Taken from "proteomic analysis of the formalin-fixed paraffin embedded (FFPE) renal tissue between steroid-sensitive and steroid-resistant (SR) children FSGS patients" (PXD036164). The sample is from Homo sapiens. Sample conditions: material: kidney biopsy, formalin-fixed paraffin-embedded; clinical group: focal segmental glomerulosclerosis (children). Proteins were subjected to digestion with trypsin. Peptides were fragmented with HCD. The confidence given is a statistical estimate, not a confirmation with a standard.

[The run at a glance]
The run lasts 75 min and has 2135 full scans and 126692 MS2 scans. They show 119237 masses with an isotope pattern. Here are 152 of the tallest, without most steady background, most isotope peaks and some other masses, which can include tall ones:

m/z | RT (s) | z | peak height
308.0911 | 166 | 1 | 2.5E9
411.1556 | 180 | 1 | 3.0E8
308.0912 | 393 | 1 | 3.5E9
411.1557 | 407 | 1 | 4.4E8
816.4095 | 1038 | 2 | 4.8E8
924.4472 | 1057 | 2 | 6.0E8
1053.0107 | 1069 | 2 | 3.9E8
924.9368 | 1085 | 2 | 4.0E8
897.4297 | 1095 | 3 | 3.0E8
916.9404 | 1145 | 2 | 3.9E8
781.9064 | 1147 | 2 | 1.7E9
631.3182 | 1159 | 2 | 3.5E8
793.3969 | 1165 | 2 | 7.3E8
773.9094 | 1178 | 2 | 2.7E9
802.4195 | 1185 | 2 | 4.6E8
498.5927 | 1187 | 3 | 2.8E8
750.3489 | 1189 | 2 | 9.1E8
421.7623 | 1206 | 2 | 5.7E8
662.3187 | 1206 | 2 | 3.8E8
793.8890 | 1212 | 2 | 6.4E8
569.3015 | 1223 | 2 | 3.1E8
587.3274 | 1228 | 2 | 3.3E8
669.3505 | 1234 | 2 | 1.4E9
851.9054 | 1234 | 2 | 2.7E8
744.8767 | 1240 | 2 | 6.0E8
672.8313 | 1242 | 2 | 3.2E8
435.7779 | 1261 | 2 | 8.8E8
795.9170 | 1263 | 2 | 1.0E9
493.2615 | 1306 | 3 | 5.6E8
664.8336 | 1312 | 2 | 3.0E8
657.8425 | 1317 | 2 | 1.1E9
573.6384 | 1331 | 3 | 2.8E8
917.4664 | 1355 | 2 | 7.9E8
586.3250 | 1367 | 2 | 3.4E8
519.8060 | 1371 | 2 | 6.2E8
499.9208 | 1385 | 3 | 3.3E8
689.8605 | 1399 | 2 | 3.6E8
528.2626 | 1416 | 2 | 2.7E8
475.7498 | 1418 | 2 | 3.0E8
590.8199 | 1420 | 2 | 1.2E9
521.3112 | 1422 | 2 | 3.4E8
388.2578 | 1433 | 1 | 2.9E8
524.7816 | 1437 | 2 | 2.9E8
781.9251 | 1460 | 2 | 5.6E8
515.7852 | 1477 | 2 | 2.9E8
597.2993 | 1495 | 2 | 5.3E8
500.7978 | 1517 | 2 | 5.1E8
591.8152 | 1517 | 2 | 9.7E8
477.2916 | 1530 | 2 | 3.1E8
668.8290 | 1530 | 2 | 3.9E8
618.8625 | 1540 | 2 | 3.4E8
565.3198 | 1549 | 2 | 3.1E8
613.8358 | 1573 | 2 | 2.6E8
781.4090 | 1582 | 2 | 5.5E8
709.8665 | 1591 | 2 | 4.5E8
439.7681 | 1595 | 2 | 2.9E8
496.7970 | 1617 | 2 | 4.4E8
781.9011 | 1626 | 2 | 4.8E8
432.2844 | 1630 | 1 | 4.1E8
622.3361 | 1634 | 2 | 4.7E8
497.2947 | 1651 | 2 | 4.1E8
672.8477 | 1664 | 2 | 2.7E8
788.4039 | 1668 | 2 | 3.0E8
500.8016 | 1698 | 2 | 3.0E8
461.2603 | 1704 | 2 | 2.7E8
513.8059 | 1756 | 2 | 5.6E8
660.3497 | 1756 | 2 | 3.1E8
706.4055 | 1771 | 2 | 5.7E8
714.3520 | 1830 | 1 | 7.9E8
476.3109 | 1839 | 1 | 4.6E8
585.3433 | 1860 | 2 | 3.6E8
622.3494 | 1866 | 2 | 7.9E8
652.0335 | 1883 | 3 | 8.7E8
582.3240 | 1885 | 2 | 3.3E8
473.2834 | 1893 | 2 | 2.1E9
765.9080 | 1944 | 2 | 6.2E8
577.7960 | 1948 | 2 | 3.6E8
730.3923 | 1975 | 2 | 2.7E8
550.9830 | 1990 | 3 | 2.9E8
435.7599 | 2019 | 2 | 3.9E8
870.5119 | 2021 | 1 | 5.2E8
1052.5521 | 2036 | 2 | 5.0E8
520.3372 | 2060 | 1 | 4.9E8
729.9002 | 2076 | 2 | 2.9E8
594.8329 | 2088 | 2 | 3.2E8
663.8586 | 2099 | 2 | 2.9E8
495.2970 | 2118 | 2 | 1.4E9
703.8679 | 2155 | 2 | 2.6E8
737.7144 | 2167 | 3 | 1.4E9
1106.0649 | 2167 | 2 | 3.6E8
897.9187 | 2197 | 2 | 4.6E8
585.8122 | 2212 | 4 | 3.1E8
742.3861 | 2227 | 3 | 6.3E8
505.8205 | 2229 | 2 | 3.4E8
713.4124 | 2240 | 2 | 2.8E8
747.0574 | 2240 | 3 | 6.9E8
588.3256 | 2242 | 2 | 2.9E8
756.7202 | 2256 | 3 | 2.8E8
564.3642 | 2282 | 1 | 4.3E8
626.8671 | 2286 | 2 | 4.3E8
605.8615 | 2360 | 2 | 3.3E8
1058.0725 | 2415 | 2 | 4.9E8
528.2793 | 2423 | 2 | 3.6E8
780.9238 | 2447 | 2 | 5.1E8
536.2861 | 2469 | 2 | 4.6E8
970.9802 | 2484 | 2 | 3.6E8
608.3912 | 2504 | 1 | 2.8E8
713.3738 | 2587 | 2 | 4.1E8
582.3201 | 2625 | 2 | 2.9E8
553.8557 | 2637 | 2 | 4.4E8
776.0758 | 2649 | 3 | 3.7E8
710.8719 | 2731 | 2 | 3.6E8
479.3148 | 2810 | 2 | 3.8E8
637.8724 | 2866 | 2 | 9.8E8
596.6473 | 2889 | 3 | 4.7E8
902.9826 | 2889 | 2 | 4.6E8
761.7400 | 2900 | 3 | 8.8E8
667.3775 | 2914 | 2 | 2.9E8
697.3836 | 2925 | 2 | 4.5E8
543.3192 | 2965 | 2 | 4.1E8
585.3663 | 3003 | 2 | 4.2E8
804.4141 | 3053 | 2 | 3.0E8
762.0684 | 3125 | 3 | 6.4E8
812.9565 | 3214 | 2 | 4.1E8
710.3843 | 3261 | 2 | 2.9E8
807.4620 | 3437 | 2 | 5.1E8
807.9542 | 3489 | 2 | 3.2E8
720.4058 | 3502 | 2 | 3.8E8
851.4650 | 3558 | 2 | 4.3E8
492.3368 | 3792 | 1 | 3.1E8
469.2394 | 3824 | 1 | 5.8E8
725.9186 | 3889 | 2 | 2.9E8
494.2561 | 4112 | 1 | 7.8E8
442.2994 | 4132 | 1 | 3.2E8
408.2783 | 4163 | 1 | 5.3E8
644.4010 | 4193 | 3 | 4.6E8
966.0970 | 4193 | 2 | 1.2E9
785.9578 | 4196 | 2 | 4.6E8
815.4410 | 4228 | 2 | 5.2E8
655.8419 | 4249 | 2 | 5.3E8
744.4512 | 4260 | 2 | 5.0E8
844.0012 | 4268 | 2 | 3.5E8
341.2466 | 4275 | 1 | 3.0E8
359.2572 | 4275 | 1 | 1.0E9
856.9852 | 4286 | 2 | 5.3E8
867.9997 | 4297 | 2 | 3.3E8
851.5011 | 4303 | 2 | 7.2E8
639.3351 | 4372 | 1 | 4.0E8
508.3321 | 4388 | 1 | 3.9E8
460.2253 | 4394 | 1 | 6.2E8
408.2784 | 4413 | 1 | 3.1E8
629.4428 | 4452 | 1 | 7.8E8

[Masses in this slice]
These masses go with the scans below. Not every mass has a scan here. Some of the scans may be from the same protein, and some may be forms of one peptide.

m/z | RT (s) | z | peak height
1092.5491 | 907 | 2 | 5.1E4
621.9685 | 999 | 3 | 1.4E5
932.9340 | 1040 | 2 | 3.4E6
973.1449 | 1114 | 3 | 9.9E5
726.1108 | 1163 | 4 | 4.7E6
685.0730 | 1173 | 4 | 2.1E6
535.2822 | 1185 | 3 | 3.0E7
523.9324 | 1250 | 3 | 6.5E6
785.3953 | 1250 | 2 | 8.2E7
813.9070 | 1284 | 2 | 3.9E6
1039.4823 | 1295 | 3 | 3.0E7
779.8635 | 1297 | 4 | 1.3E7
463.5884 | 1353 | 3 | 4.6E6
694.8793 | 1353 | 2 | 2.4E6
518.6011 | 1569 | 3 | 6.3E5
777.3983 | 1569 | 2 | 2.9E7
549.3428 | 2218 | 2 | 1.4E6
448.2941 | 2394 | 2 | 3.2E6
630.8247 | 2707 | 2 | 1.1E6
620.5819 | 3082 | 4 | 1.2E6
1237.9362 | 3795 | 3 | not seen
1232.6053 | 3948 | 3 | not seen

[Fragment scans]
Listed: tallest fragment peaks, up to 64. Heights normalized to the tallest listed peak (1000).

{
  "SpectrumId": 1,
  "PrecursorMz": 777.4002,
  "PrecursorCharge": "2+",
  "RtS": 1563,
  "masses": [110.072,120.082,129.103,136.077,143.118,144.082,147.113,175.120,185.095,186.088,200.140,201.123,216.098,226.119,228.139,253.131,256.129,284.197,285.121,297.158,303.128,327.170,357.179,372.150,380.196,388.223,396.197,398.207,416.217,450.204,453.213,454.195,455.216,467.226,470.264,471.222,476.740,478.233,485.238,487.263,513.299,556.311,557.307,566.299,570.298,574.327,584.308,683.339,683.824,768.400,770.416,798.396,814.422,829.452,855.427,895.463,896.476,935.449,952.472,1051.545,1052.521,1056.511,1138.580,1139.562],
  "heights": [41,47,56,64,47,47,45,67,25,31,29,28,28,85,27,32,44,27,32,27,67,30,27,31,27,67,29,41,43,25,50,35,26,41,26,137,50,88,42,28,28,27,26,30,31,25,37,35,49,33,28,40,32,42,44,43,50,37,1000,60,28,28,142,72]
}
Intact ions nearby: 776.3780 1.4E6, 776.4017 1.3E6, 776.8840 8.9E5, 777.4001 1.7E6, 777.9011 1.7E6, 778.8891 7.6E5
Assignments:
175.120	y(1)
570.298	y(6)
798.396	y(8)
855.427	y(9)
952.472	y(10)
476.740	y(10)²⁺
1051.545	y(11)
1138.580	y(12)
303.128	b(4)
416.217	b(5)
683.339	y(7)-H2O
935.449	y(10)-NH3
285.121	b(4)-H2O
398.207	b(5)-H2O
485.238	b(6)-H2O
584.308	b(7)-H2O
388.223	a(5)
768.400	prec-H2O²⁺
185.095	int PS
201.123	int IS
216.098	int TGG
Peptide matches:
- STGGISVPGPMGPSGPR | very high

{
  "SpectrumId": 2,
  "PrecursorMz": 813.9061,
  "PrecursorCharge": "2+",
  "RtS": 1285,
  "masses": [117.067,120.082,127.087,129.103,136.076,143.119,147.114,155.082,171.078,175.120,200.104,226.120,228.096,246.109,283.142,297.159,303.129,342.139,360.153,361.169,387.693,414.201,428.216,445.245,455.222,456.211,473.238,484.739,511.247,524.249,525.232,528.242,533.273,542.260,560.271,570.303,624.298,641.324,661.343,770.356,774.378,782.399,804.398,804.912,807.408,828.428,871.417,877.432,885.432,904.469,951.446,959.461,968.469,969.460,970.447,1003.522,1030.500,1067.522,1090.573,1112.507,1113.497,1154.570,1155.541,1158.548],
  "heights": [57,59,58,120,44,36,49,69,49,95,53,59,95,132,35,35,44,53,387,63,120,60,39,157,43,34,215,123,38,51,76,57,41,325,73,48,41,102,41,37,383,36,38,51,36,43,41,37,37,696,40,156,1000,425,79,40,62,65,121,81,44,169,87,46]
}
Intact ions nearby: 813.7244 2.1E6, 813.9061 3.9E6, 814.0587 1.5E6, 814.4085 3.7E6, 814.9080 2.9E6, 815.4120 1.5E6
Against scan 1, the neutral mass is about 73.01 Da heavier. Shared peaks include that scan's y(1) and y(6). Moved by the same mass: that scan's y(8) to 871.417 (y(9) here).
Assignments:
175.120	y(1)
570.303	y(6)
871.417	y(9)
968.469	y(10)
484.739	y(10)²⁺
1154.570	y(12)
246.109	b(2)
303.129	b(3)
360.153	b(4)
473.238	b(5)
560.271	b(6)
904.469	y(10)-CH4SO
951.446	y(10)-NH3
1090.573	y(12)-CH4SO
228.096	b(2)-H2O
342.139	b(4)-H2O
455.222	b(5)-H2O
542.260	b(6)-H2O
641.324	b(7)-H2O
117.067	a(1)
445.245	a(5)
127.087	int PG-CO
155.082	int PG
Peptide matches:
- [+57.0215]-STGGISVPGPM[+15.9949]GPSGPR | low
- [+57.0215]-STGGISVPGP[+15.9949]MGPSGPR | very low
- [+57.0215]-STGGISVP[+15.9949]GPMGPSGPR | very low
Same sequence; the site is what is uncertain.

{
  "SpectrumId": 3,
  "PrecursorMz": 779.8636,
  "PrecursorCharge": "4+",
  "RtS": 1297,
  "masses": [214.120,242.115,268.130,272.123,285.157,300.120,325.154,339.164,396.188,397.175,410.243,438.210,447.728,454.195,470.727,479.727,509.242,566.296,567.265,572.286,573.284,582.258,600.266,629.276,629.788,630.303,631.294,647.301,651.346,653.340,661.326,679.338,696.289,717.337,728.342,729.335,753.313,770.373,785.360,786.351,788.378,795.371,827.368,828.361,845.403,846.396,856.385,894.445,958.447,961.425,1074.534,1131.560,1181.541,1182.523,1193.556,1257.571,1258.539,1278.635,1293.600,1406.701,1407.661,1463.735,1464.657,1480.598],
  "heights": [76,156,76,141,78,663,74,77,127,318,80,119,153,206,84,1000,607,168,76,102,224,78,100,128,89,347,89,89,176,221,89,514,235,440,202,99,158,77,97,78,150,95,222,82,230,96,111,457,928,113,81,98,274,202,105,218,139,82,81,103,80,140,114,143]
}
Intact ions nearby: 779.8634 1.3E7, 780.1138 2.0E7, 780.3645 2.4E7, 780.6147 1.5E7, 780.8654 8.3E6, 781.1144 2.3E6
Assignments:
573.284	y(5)
630.303	y(6)
717.337	y(7)
788.378	y(8)
845.403	y(9)
958.447	y(10)
479.727	y(10)²⁺
1257.571	y(13)
629.276	y(13)²⁺
827.368	y(17)²⁺
679.338	b(8)
1074.534	b(12)
1131.560	b(13)
1278.635	b(14)
1406.701	b(15)
653.340	y(7)-CH4SO
770.373	y(8)-H2O
828.361	y(9)-NH3
894.445	y(10)-CH4SO
447.728	y(10)-CH4SO²⁺
470.727	y(10)-H2O²⁺
1193.556	y(13)-CH4SO
795.371	y(17)-CH4SO²⁺
1464.657	y(31)-H2O²⁺
661.326	b(8)-H2O
651.346	a(8)
242.115	int GAP[+15.9949]
268.130	int GP[+15.9949]P
300.120	int P[+15.9949]GE
325.154	int GP[+15.9949]PG
396.188	int P[+15.9949]GPQ
397.175	int PP[+15.9949]GE
509.242	int P[+15.9949]GP[+15.9949]PGA
Peptide matches:
- GLP[+15.9949]GP[+15.9949]PGAP[+15.9949]GPQGFQGPP[+15.9949]GEP[+15.9949]GEP[+15.9949]GASGPM[+15.9949]GPR | very low
- GLP[+15.9949]GPP[+15.9949]GAP[+15.9949]GPQGFQGP[+15.9949]PGEP[+15.9949]GEP[+15.9949]GASGPM[+15.9949]GPR | very low
Same sequence; the site is what is uncertain.

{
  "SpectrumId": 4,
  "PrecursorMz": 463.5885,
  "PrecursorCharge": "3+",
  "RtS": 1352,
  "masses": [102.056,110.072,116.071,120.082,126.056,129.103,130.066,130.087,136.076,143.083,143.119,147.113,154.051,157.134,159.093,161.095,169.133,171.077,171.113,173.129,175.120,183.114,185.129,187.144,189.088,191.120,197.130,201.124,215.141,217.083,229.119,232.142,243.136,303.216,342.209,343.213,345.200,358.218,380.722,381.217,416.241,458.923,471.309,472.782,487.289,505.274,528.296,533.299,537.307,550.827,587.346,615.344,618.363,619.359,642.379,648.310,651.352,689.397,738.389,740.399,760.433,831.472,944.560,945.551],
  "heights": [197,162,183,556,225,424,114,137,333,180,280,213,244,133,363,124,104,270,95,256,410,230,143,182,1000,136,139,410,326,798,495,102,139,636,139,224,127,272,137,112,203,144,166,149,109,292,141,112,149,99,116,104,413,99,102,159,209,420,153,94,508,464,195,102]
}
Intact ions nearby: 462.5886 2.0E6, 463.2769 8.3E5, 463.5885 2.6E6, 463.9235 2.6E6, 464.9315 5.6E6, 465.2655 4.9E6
Assignments:
175.120	y(1)
303.216	y(2)
505.274	y(4)
618.363	y(5)
689.397	y(6)
345.200	y(6)²⁺
760.433	y(7)
380.722	y(7)²⁺
831.472	y(8)
416.241	y(8)²⁺
944.560	y(9)
472.782	y(9)²⁺
537.307	y(10)²⁺
651.352	y(12)²⁺
217.083	b(2)
528.296	y(10)-H2O²⁺
189.088	a(2)
143.083	int AA
157.134	int LA-CO
173.129	int LS-CO
183.114	int LS-H2O
185.129	int LA
201.124	int LS
215.141	int EL-CO
229.119	int EV
243.136	int EL
102.056	imm E
Peptide matches:
- SEVELAAALSDKR | very high

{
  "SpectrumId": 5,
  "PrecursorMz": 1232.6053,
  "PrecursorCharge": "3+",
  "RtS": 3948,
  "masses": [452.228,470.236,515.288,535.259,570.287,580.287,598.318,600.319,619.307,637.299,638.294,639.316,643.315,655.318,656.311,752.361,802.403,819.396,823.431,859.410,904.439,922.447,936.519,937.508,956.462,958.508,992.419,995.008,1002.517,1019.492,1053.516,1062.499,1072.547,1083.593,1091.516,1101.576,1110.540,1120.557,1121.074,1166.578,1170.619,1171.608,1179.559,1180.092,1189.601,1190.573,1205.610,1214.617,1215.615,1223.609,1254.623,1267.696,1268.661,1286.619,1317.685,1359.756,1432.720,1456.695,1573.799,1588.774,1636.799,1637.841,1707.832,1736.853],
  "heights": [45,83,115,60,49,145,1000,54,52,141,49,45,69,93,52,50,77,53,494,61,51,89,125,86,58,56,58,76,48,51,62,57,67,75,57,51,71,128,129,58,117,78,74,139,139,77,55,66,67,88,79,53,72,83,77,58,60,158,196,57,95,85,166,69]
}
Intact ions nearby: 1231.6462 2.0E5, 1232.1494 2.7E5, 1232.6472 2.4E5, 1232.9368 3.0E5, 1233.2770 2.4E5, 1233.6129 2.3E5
Assignments:
598.318	y(5)
823.431	y(7)
936.519	y(8)
1083.593	y(9)
1170.619	y(10)
1317.685	y(11)
1432.720	y(12)
1636.799	y(14)
1707.832	y(15)
995.008	y(18)²⁺
1120.557	y(21)²⁺
1205.610	y(23)²⁺
655.318	b(8)
752.361	b(9)
1019.492	b(12)
1286.619	b(15)
1456.695	b(17)
637.299	b(8)-H2O
Peptide matches:
- TGDAGPVGPP[+15.9949]GPP[+15.9949]GPP[+15.9949]GPPGPPSAGFDFSFLPQPPQEK | very low

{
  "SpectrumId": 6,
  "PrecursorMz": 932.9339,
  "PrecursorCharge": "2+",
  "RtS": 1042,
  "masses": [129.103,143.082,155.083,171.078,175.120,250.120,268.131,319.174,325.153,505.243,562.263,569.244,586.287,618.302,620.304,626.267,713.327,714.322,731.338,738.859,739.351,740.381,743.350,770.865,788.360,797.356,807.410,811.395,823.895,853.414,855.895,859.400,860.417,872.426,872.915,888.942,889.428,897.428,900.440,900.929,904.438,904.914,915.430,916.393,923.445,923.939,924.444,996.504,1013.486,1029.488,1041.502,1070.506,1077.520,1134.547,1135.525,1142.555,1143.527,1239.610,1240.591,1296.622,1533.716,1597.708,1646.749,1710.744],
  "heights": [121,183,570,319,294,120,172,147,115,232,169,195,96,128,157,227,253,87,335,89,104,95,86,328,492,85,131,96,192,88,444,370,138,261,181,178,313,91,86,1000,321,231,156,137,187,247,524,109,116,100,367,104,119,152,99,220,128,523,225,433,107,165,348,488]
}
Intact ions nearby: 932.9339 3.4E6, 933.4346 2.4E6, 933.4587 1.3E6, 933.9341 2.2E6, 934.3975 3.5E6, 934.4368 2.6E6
Assignments:
175.120	y(1)
319.174	y(3)
505.243	y(5)
731.338	y(7)
788.360	y(8)
859.400	y(9)
1029.488	y(11)
1142.555	y(12)
1239.610	y(13)
620.304	y(13)²⁺
1296.622	y(14)
770.865	y(16)²⁺
1597.708	y(17)
855.895	y(18)²⁺
904.438	y(19)²⁺
155.083	b(2)
268.131	b(3)
325.153	b(4)
569.244	b(6)
626.267	b(7)
1077.520	b(12)
1134.547	b(13)
713.327	y(7)-H2O
714.322	y(7)-NH3
738.859	y(16)-CH4SO²⁺
823.895	y(18)-CH4SO²⁺
872.426	y(19)-CH4SO²⁺
250.120	b(3)-H2O
562.263	b(7)-CH4SO
923.939	prec-H2O²⁺
143.082	int P[+15.9949]G-CO
171.078	int P[+15.9949]G
924.444	prec-H2O²⁺+i
Peptide matches:
- GPP[+15.9949]GPM[+15.9949]GPP[+15.9949]GLAGP[+15.9949]P[+15.9949]GESGR | moderate
- GPP[+15.9949]GP[+15.9949]MGPP[+15.9949]GLAGP[+15.9949]P[+15.9949]GESGR | very low
Same sequence; the site is what is uncertain.

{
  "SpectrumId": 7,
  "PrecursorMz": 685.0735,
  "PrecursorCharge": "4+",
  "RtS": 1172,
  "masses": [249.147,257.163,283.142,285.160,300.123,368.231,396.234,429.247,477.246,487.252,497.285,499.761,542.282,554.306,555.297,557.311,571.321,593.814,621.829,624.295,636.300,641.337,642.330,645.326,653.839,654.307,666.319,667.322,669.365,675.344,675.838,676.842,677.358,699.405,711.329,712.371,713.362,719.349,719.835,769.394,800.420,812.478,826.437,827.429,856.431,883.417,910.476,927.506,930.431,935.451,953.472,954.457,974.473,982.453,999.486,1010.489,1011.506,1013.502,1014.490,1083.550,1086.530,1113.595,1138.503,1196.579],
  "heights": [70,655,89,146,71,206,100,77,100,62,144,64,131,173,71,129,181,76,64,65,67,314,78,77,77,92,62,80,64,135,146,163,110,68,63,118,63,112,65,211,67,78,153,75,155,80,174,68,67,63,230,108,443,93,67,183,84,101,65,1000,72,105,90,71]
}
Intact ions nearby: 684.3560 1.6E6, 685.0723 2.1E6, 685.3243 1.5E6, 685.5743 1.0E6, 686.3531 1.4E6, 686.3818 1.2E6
Assignments:
497.285	y(5)
249.147	y(5)²⁺
554.306	y(6)
641.337	y(7)
712.371	y(8)
769.394	y(9)
856.431	y(10)
953.472	y(11)
477.246	y(11)²⁺
1010.489	y(12)
719.349	y(16)²⁺
1138.503	y(25)²⁺
930.431	b(10)
935.451	y(11)-H2O
654.307	y(15)-NH3²⁺
283.142	int QGP
Peptide matches:
- GFSGLQGP[+15.9949]P[+15.9949]GP[+15.9949]P[+15.9949]GSP[+15.9949]GEQGPSGASGPAGPR | very low

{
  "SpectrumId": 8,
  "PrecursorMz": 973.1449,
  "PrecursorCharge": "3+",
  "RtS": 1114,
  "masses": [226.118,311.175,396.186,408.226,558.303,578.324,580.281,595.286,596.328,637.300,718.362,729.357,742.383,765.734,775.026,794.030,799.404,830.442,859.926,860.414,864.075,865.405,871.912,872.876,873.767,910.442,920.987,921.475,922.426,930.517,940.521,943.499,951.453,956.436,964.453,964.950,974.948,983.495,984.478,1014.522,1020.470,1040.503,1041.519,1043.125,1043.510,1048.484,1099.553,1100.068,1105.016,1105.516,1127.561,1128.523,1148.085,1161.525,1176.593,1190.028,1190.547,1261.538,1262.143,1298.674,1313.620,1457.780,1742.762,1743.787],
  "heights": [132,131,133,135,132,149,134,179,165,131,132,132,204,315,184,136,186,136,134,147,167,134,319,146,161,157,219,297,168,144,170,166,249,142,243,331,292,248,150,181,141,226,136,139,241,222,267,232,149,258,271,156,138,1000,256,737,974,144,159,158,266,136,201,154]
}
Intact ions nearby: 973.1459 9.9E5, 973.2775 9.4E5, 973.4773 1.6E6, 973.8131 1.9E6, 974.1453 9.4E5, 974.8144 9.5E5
Assignments: none made
Peptide matches: not identified

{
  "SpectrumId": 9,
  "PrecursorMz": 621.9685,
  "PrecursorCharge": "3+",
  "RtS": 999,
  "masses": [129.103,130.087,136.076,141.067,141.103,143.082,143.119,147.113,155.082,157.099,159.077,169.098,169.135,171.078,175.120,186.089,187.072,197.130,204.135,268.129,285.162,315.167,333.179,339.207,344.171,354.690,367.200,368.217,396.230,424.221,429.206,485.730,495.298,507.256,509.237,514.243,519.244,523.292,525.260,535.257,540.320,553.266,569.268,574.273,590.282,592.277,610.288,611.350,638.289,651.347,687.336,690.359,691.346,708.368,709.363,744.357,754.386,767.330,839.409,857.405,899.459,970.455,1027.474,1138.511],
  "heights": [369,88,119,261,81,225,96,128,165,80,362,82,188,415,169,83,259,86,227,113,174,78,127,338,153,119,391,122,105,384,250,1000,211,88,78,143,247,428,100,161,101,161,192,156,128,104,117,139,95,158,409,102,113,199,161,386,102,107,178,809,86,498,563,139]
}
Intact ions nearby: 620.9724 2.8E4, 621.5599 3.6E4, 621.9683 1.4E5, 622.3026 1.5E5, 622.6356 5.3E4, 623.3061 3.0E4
Assignments:
147.113	y(1)
204.135	y(2)
333.179	y(3)
519.244	y(5)
590.282	y(6)
687.336	y(7)
344.171	y(7)²⁺
744.357	y(8)
857.405	y(9)
429.206	y(9)²⁺
970.455	y(10)
485.730	y(10)²⁺
1027.474	y(11)
514.243	y(11)²⁺
839.409	y(18)²⁺
187.072	b(2)
553.266	b(6)
610.288	b(7)
709.363	b(8)
129.103	y(1)-H2O
130.087	y(1)-NH3
315.167	y(3)-H2O
1138.511	y(12)-NH3
569.268	y(12)-H2O²⁺
535.257	b(6)-H2O
592.277	b(7)-H2O
691.346	b(8)-H2O
159.077	a(2)
141.103	int PA-CO
143.082	int P[+15.9949]G-CO
155.082	int GP
157.099	int VG
169.098	int PA
169.135	int PV-CO
171.078	int P[+15.9949]G
186.089	int QG
197.130	int PV
268.129	int P[+15.9949]GP
367.200	int P[+15.9949]GPV
424.221	int P[+15.9949]GPVG
509.237	int P[+15.9949]P[+15.9949]GPAG
523.292	int P[+15.9949]GPVGV
Peptide matches:
- GEP[+15.9949]GPVGVQGP[+15.9949]P[+15.9949]GPAGEEGK | moderate

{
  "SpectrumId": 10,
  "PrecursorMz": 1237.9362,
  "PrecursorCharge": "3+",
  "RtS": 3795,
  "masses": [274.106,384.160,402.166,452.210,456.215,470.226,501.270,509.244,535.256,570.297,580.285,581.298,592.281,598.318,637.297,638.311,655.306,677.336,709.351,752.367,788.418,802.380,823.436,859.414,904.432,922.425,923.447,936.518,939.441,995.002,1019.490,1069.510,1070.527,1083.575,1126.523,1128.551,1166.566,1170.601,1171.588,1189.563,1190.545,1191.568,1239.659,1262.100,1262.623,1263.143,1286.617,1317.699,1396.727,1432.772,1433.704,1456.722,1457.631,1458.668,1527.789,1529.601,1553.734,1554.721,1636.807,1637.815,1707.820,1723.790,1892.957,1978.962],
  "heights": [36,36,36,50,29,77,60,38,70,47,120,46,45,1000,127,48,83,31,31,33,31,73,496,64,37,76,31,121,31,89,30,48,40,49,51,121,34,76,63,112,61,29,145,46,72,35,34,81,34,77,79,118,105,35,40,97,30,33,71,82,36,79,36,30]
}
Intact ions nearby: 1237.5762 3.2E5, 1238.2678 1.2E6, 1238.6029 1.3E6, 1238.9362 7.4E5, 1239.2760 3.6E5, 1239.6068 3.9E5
Assignments:
501.270	y(4)
598.318	y(5)
823.436	y(7)
936.518	y(8)
1083.575	y(9)
1170.601	y(10)
1317.699	y(11)
1636.807	y(14)
1707.820	y(15)
995.002	y(18)²⁺
1128.551	y(21)²⁺
1262.100	y(24)²⁺
274.106	b(3)
402.166	b(5)
655.306	b(8)
752.367	b(9)
922.425	b(11)
1019.490	b(12)
1189.563	b(14)
1286.617	b(15)
1553.734	b(18)
1723.790	b(20)
581.298	y(5)-NH3
709.351	y(6)-NH3
384.160	b(5)-H2O
580.285	b(7)-H2O
637.297	b(8)-H2O
904.432	b(11)-H2O
535.256	int PP[+15.9949]GPP[+15.9949]G
1637.815	y(14)+i
Peptide matches:
- TGDAGPVGPP[+15.9949]GPP[+15.9949]GPP[+15.9949]GPP[+15.9949]GPPSAGFDFSFLPQPPQEK | moderate

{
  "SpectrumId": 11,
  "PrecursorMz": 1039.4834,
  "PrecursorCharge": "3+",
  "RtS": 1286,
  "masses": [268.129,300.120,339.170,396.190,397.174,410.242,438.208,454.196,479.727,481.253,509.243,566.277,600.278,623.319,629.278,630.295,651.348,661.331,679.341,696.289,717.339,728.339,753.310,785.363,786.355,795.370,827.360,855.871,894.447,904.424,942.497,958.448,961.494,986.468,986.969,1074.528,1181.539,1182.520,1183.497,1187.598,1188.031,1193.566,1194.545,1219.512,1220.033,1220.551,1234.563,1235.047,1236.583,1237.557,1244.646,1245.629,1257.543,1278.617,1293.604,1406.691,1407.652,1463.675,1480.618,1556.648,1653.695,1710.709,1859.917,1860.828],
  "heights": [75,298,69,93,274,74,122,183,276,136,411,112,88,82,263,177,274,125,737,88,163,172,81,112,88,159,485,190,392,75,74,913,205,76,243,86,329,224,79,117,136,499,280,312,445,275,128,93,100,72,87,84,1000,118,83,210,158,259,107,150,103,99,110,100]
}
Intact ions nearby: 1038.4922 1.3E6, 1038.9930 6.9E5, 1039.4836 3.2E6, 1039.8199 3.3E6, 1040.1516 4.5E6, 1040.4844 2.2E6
Assignments:
630.295	y(6)
717.339	y(7)
958.448	y(10)
479.727	y(10)²⁺
1257.543	y(13)
629.278	y(13)²⁺
1556.648	y(16)
1653.695	y(17)
827.360	y(17)²⁺
1710.709	y(18)
855.871	y(18)²⁺
679.341	b(8)
1074.528	b(12)
1278.617	b(14)
1406.691	b(15)
1463.675	b(16)
894.447	y(10)-CH4SO
661.331	b(8)-H2O
651.348	a(8)
268.129	int P[+15.9949]GP
300.120	int P[+15.9949]GE
396.190	int P[+15.9949]GPQ
397.174	int PP[+15.9949]GE
600.278	int P[+15.9949]GPQGF
Peptide matches:
- GLP[+15.9949]GPP[+15.9949]GAP[+15.9949]GPQGFQGPP[+15.9949]GEP[+15.9949]GEP[+15.9949]GASGPM[+15.9949]GPR | very low

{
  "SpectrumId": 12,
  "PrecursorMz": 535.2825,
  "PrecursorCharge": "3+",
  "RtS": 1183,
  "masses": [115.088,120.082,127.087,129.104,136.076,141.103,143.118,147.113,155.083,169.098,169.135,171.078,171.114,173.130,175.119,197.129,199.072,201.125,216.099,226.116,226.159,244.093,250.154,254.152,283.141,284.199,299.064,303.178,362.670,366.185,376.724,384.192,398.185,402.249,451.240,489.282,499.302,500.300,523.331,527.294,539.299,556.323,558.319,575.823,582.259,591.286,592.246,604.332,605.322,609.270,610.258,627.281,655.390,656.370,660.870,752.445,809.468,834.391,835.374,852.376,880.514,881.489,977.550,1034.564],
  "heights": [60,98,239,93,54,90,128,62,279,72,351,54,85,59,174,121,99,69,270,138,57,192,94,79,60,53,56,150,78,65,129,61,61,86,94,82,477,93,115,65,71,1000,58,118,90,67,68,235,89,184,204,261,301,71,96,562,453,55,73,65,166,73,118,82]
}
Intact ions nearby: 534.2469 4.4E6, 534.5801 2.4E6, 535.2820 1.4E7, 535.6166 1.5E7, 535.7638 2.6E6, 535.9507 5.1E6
Assignments:
175.119	y(1)
303.178	y(3)
402.249	y(4)
499.302	y(5)
250.154	y(5)²⁺
556.323	y(6)
655.390	y(7)
752.445	y(8)
376.724	y(8)²⁺
809.468	y(9)
880.514	y(10)
977.550	y(11)
489.282	y(11)²⁺
1034.564	y(12)
244.093	b(2)
627.281	b(7)
852.376	b(10)
539.299	y(6)-NH3
609.270	b(7)-H2O
216.099	a(2)
127.087	int GP-CO
141.103	int PA-CO
155.083	int GP
169.098	int PA
169.135	int PV-CO
197.129	int PV
254.152	int GPV
283.141	int GPAG
Peptide matches:
- [+57.0215]-GETGPAGPAGPVGPVGAR | low
- GE[+57.0215]TGPAGPAGPVGPVGAR | very low
Same sequence; the site is what is uncertain.

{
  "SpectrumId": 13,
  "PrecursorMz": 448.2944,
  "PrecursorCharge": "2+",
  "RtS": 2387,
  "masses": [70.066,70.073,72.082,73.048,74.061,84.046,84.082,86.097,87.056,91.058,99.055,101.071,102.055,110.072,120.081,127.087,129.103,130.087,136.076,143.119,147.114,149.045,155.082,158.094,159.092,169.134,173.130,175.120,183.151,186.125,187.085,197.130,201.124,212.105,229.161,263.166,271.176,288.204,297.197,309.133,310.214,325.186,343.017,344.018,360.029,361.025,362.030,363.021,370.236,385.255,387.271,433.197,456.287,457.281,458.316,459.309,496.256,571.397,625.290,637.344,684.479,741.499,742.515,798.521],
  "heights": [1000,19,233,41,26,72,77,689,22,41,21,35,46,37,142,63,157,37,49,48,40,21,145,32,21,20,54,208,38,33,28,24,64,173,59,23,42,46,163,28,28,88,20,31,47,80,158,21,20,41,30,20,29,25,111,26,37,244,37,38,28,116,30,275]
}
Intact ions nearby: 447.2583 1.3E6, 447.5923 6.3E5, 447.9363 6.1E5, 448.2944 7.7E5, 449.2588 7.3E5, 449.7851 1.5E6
Assignments:
175.120	y(1)
288.204	y(2)
387.271	y(3)
458.316	y(4)
571.397	y(5)
684.479	y(6)
741.499	y(7)
798.521	y(8)
155.082	b(2)
212.105	b(3)
325.186	b(4)
158.094	y(1)-NH3
271.176	y(2)-NH3
127.087	a(2)
70.066	imm P
72.082	imm V
86.097	imm L/I
Peptide matches:
- PGGILAVLR | very high

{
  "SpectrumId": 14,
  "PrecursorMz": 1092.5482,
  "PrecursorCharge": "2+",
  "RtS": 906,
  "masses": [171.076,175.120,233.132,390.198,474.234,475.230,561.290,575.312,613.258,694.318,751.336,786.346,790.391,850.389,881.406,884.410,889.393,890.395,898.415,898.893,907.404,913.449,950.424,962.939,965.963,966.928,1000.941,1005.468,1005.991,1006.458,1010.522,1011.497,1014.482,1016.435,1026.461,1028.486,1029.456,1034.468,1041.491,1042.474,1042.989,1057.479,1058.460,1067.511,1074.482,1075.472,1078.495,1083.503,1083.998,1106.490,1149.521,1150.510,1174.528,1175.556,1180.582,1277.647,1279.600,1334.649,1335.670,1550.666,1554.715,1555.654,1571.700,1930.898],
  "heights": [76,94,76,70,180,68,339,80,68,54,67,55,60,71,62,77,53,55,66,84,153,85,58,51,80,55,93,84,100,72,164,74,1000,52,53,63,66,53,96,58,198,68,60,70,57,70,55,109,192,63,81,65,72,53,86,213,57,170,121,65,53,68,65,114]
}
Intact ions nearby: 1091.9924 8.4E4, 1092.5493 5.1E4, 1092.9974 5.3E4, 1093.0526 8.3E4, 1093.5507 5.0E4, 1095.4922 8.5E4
Assignments:
390.198	y(4)
575.312	y(6)
913.449	y(10)
1010.522	y(11)
1180.582	y(13)
1277.647	y(14)
1334.649	y(15)
1930.898	y(22)
965.963	y(22)²⁺
1014.482	y(23)²⁺
1042.989	y(24)²⁺
850.389	b(10)
907.404	b(11)
1174.528	b(14)
1005.468	y(23)-H2O²⁺
1005.991	y(23)-NH3²⁺
1034.468	y(24)-NH3²⁺
889.393	b(11)-H2O
890.395	b(11)-NH3
1083.503	prec-H2O²⁺
1083.998	prec-NH3²⁺
Peptide matches:
- VGPP[+15.9949]GPSGNAGPP[+15.9949]GPP[+15.9949]GPAGKEGGK | very low

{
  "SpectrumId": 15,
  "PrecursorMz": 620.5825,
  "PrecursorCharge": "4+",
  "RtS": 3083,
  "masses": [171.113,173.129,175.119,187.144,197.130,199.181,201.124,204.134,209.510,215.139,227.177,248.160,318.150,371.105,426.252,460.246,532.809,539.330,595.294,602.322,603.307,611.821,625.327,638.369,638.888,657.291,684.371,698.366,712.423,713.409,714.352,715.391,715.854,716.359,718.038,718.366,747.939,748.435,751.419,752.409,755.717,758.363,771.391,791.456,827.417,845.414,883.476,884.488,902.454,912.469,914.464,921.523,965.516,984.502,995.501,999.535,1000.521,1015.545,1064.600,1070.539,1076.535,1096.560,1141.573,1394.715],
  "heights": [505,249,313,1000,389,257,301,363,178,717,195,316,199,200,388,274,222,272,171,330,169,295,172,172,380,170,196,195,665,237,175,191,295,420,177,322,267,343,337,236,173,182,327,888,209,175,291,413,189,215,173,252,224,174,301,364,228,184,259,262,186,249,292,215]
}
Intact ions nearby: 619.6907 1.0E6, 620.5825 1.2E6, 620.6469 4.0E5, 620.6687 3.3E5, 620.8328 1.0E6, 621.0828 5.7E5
Assignments: none made
Peptide matches: no reliable match

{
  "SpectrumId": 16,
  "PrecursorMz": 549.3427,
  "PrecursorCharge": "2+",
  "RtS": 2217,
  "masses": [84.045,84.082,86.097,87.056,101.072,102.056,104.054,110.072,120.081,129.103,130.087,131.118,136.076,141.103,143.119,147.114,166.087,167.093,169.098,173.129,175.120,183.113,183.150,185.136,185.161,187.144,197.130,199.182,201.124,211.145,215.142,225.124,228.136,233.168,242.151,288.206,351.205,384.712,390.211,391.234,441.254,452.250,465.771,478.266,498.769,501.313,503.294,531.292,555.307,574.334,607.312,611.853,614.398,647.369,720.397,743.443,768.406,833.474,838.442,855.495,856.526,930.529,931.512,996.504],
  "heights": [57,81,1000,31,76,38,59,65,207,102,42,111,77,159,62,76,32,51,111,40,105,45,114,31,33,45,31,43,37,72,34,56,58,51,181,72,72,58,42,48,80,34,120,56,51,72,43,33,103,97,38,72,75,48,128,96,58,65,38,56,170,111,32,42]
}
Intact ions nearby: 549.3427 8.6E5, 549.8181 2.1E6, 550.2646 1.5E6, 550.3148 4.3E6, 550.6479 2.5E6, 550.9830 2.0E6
Assignments:
175.120	y(1)
288.206	y(2)
501.313	y(4)
614.398	y(5)
743.443	y(6)
856.526	y(7)
242.151	b(2)
225.124	b(2)-NH3
84.045	imm E-H2O
86.097	imm L/I
101.072	imm Q
102.056	imm E
Peptide matches:
- LQIEIGK[+27.9949]LR | high

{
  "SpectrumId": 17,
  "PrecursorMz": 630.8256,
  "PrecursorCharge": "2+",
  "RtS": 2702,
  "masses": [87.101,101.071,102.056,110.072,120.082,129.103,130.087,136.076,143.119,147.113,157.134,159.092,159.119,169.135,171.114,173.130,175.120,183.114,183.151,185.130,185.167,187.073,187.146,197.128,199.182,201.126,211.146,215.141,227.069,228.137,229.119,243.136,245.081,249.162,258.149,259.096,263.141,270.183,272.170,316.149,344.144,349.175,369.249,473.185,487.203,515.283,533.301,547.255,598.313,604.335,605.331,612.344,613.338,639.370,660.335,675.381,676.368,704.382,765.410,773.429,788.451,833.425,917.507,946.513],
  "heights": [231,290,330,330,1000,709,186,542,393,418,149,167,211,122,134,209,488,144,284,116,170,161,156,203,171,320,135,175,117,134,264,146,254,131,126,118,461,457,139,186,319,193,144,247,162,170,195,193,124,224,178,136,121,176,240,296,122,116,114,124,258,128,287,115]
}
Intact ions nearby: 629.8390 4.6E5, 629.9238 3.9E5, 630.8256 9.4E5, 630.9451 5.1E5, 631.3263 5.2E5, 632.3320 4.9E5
Assignments:
147.113	y(1)
349.175	y(3)
533.301	y(5)
604.335	y(6)
675.381	y(7)
788.451	y(8)
917.507	y(9)
245.081	b(2)
344.144	b(3)
473.185	b(4)
129.103	y(1)-H2O
130.087	y(1)-NH3
515.283	y(5)-H2O
227.069	b(2)-H2O
316.149	a(3)
102.056	imm E
Peptide matches:
- [+27.9949]-SEVELAAALSDK | high

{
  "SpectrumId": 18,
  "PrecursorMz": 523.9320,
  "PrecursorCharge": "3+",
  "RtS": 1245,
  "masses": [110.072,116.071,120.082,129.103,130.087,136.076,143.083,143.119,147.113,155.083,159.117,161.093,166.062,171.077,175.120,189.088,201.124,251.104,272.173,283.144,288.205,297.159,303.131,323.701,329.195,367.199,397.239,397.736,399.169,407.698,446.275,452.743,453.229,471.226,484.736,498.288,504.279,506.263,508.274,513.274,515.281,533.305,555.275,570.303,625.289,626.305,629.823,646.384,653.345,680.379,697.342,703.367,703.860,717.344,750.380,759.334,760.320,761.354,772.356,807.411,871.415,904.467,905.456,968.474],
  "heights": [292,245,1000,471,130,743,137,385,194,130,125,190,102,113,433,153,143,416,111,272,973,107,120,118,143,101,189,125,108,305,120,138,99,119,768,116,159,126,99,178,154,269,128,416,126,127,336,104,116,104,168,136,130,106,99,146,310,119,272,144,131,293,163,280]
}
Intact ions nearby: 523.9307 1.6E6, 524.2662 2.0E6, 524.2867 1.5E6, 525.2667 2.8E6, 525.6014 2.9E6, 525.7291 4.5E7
Relative to scan 1, this peptide measures about 15.99 Da heavier. Recurring here: that scan's b(4), y(1) and y(6). Shifted by that mass, divided by the ion's charge: that scan's y(9) to 871.415, y(10) to 968.474, y(10)²⁺ to 484.736.
Assignments:
175.120	y(1)
272.173	y(2)
329.195	y(3)
513.274	y(5)
570.303	y(6)
717.344	y(7)
407.698	y(8)²⁺
871.415	y(9)
968.474	y(10)
484.736	y(10)²⁺
189.088	b(2)
303.131	b(4)
653.345	y(7)-CH4SO
807.411	y(9)-CH4SO
904.467	y(10)-CH4SO
171.077	b(2)-H2O
161.093	a(2)
399.169	int PGPM[+15.9949]
Peptide matches:
- STGGISVPGPM[+15.9949]GPSGPR | very high

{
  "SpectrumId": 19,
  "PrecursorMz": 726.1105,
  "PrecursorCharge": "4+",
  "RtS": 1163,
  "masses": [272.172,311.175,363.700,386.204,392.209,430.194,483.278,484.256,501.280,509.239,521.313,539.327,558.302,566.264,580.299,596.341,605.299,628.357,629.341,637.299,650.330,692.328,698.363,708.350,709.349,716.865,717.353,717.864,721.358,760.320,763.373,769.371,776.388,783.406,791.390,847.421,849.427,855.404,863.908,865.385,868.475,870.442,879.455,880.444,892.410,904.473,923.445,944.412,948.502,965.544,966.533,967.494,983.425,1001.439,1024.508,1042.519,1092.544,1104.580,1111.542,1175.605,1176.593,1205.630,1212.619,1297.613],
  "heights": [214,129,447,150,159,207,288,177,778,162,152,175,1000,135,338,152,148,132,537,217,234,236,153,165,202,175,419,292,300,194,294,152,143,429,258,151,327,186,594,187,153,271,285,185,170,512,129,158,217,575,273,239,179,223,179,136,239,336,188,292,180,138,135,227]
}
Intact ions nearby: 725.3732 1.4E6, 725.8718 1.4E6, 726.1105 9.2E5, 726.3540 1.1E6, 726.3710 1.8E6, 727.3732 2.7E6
Assignments: none made
Peptide matches: unidentified

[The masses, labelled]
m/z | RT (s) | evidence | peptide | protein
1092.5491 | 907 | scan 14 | VGPP[+15.9949]GPSGNAGPP[+15.9949]GPP[+15.9949]GPAGKEGGK (only a guess) | COL1A1, if the peptide is right
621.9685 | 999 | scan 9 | GEP[+15.9949]GPVGVQGP[+15.9949]P[+15.9949]GPAGEEGK (uncertain) | COL1A1, if the peptide is right
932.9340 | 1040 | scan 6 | GPP[+15.9949]GPM[+15.9949]GPP[+15.9949]GLAGP[+15.9949]P[+15.9949]GESGR (site uncertain) | COL1A1
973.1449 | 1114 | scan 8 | unknown | -
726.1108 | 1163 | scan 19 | unknown | -
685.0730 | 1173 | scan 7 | GFSGLQGP[+15.9949]P[+15.9949]GP[+15.9949]P[+15.9949]GSP[+15.9949]GEQGPSGASGPAGPR (only a guess) | COL1A1, if the peptide is right
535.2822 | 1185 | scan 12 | [+57.0215]-GETGPAGPAGPVGPVGAR (uncertain) | COL1A1, if the peptide is right
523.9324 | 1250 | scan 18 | STGGISVPGPM[+15.9949]GPSGPR | COL1A1
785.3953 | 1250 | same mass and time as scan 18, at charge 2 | STGGISVPGPM[+15.9949]GPSGPR | COL1A1
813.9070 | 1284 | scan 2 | [+57.0215]-STGGISVPGPM[+15.9949]GPSGPR (uncertain) | COL1A1, if the peptide is right
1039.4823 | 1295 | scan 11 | GLP[+15.9949]GPP[+15.9949]GAP[+15.9949]GPQGFQGPP[+15.9949]GEP[+15.9949]GEP[+15.9949]GASGPM[+15.9949]GPR (only a guess) | COL1A1, if the peptide is right
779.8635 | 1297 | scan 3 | GLP[+15.9949]GP[+15.9949]PGAP[+15.9949]GPQGFQGPP[+15.9949]GEP[+15.9949]GEP[+15.9949]GASGPM[+15.9949]GPR (only a guess) | COL1A1, if the peptide is right
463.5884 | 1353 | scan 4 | SEVELAAALSDKR | LMNB2
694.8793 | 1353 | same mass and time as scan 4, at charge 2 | SEVELAAALSDKR | LMNB2
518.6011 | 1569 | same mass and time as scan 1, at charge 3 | STGGISVPGPMGPSGPR | COL1A1
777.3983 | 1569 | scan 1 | STGGISVPGPMGPSGPR | COL1A1
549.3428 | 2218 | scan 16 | LQIEIGK[+27.9949]LR | LMNB2
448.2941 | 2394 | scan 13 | PGGILAVLR | COMTD1
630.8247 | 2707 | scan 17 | [+27.9949]-SEVELAAALSDK | LMNB2
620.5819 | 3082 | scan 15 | unknown | -
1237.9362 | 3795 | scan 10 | TGDAGPVGPP[+15.9949]GPP[+15.9949]GPP[+15.9949]GPP[+15.9949]GPPSAGFDFSFLPQPPQEK (uncertain) | COL1A1, if the peptide is right
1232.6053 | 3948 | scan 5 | TGDAGPVGPP[+15.9949]GPP[+15.9949]GPP[+15.9949]GPPGPPSAGFDFSFLPQPPQEK (only a guess) | COL1A1, if the peptide is right

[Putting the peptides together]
- Scans 1, 6 and 18: 2 peptides of Collagen alpha-1(I) chain (COL1A1, P02452). These scans cover residues 171-187 and 995-1014 of its 1464 residues. Scans 2, 3, 5, 7, 9, 10, 11, 12 and 14 may belong here too.
- Scans 4, 16 and 17: 3 peptides of Lamin-B2 (LMNB2, Q03252). These scans cover residues 117-125 and 159-171 of its 620 residues.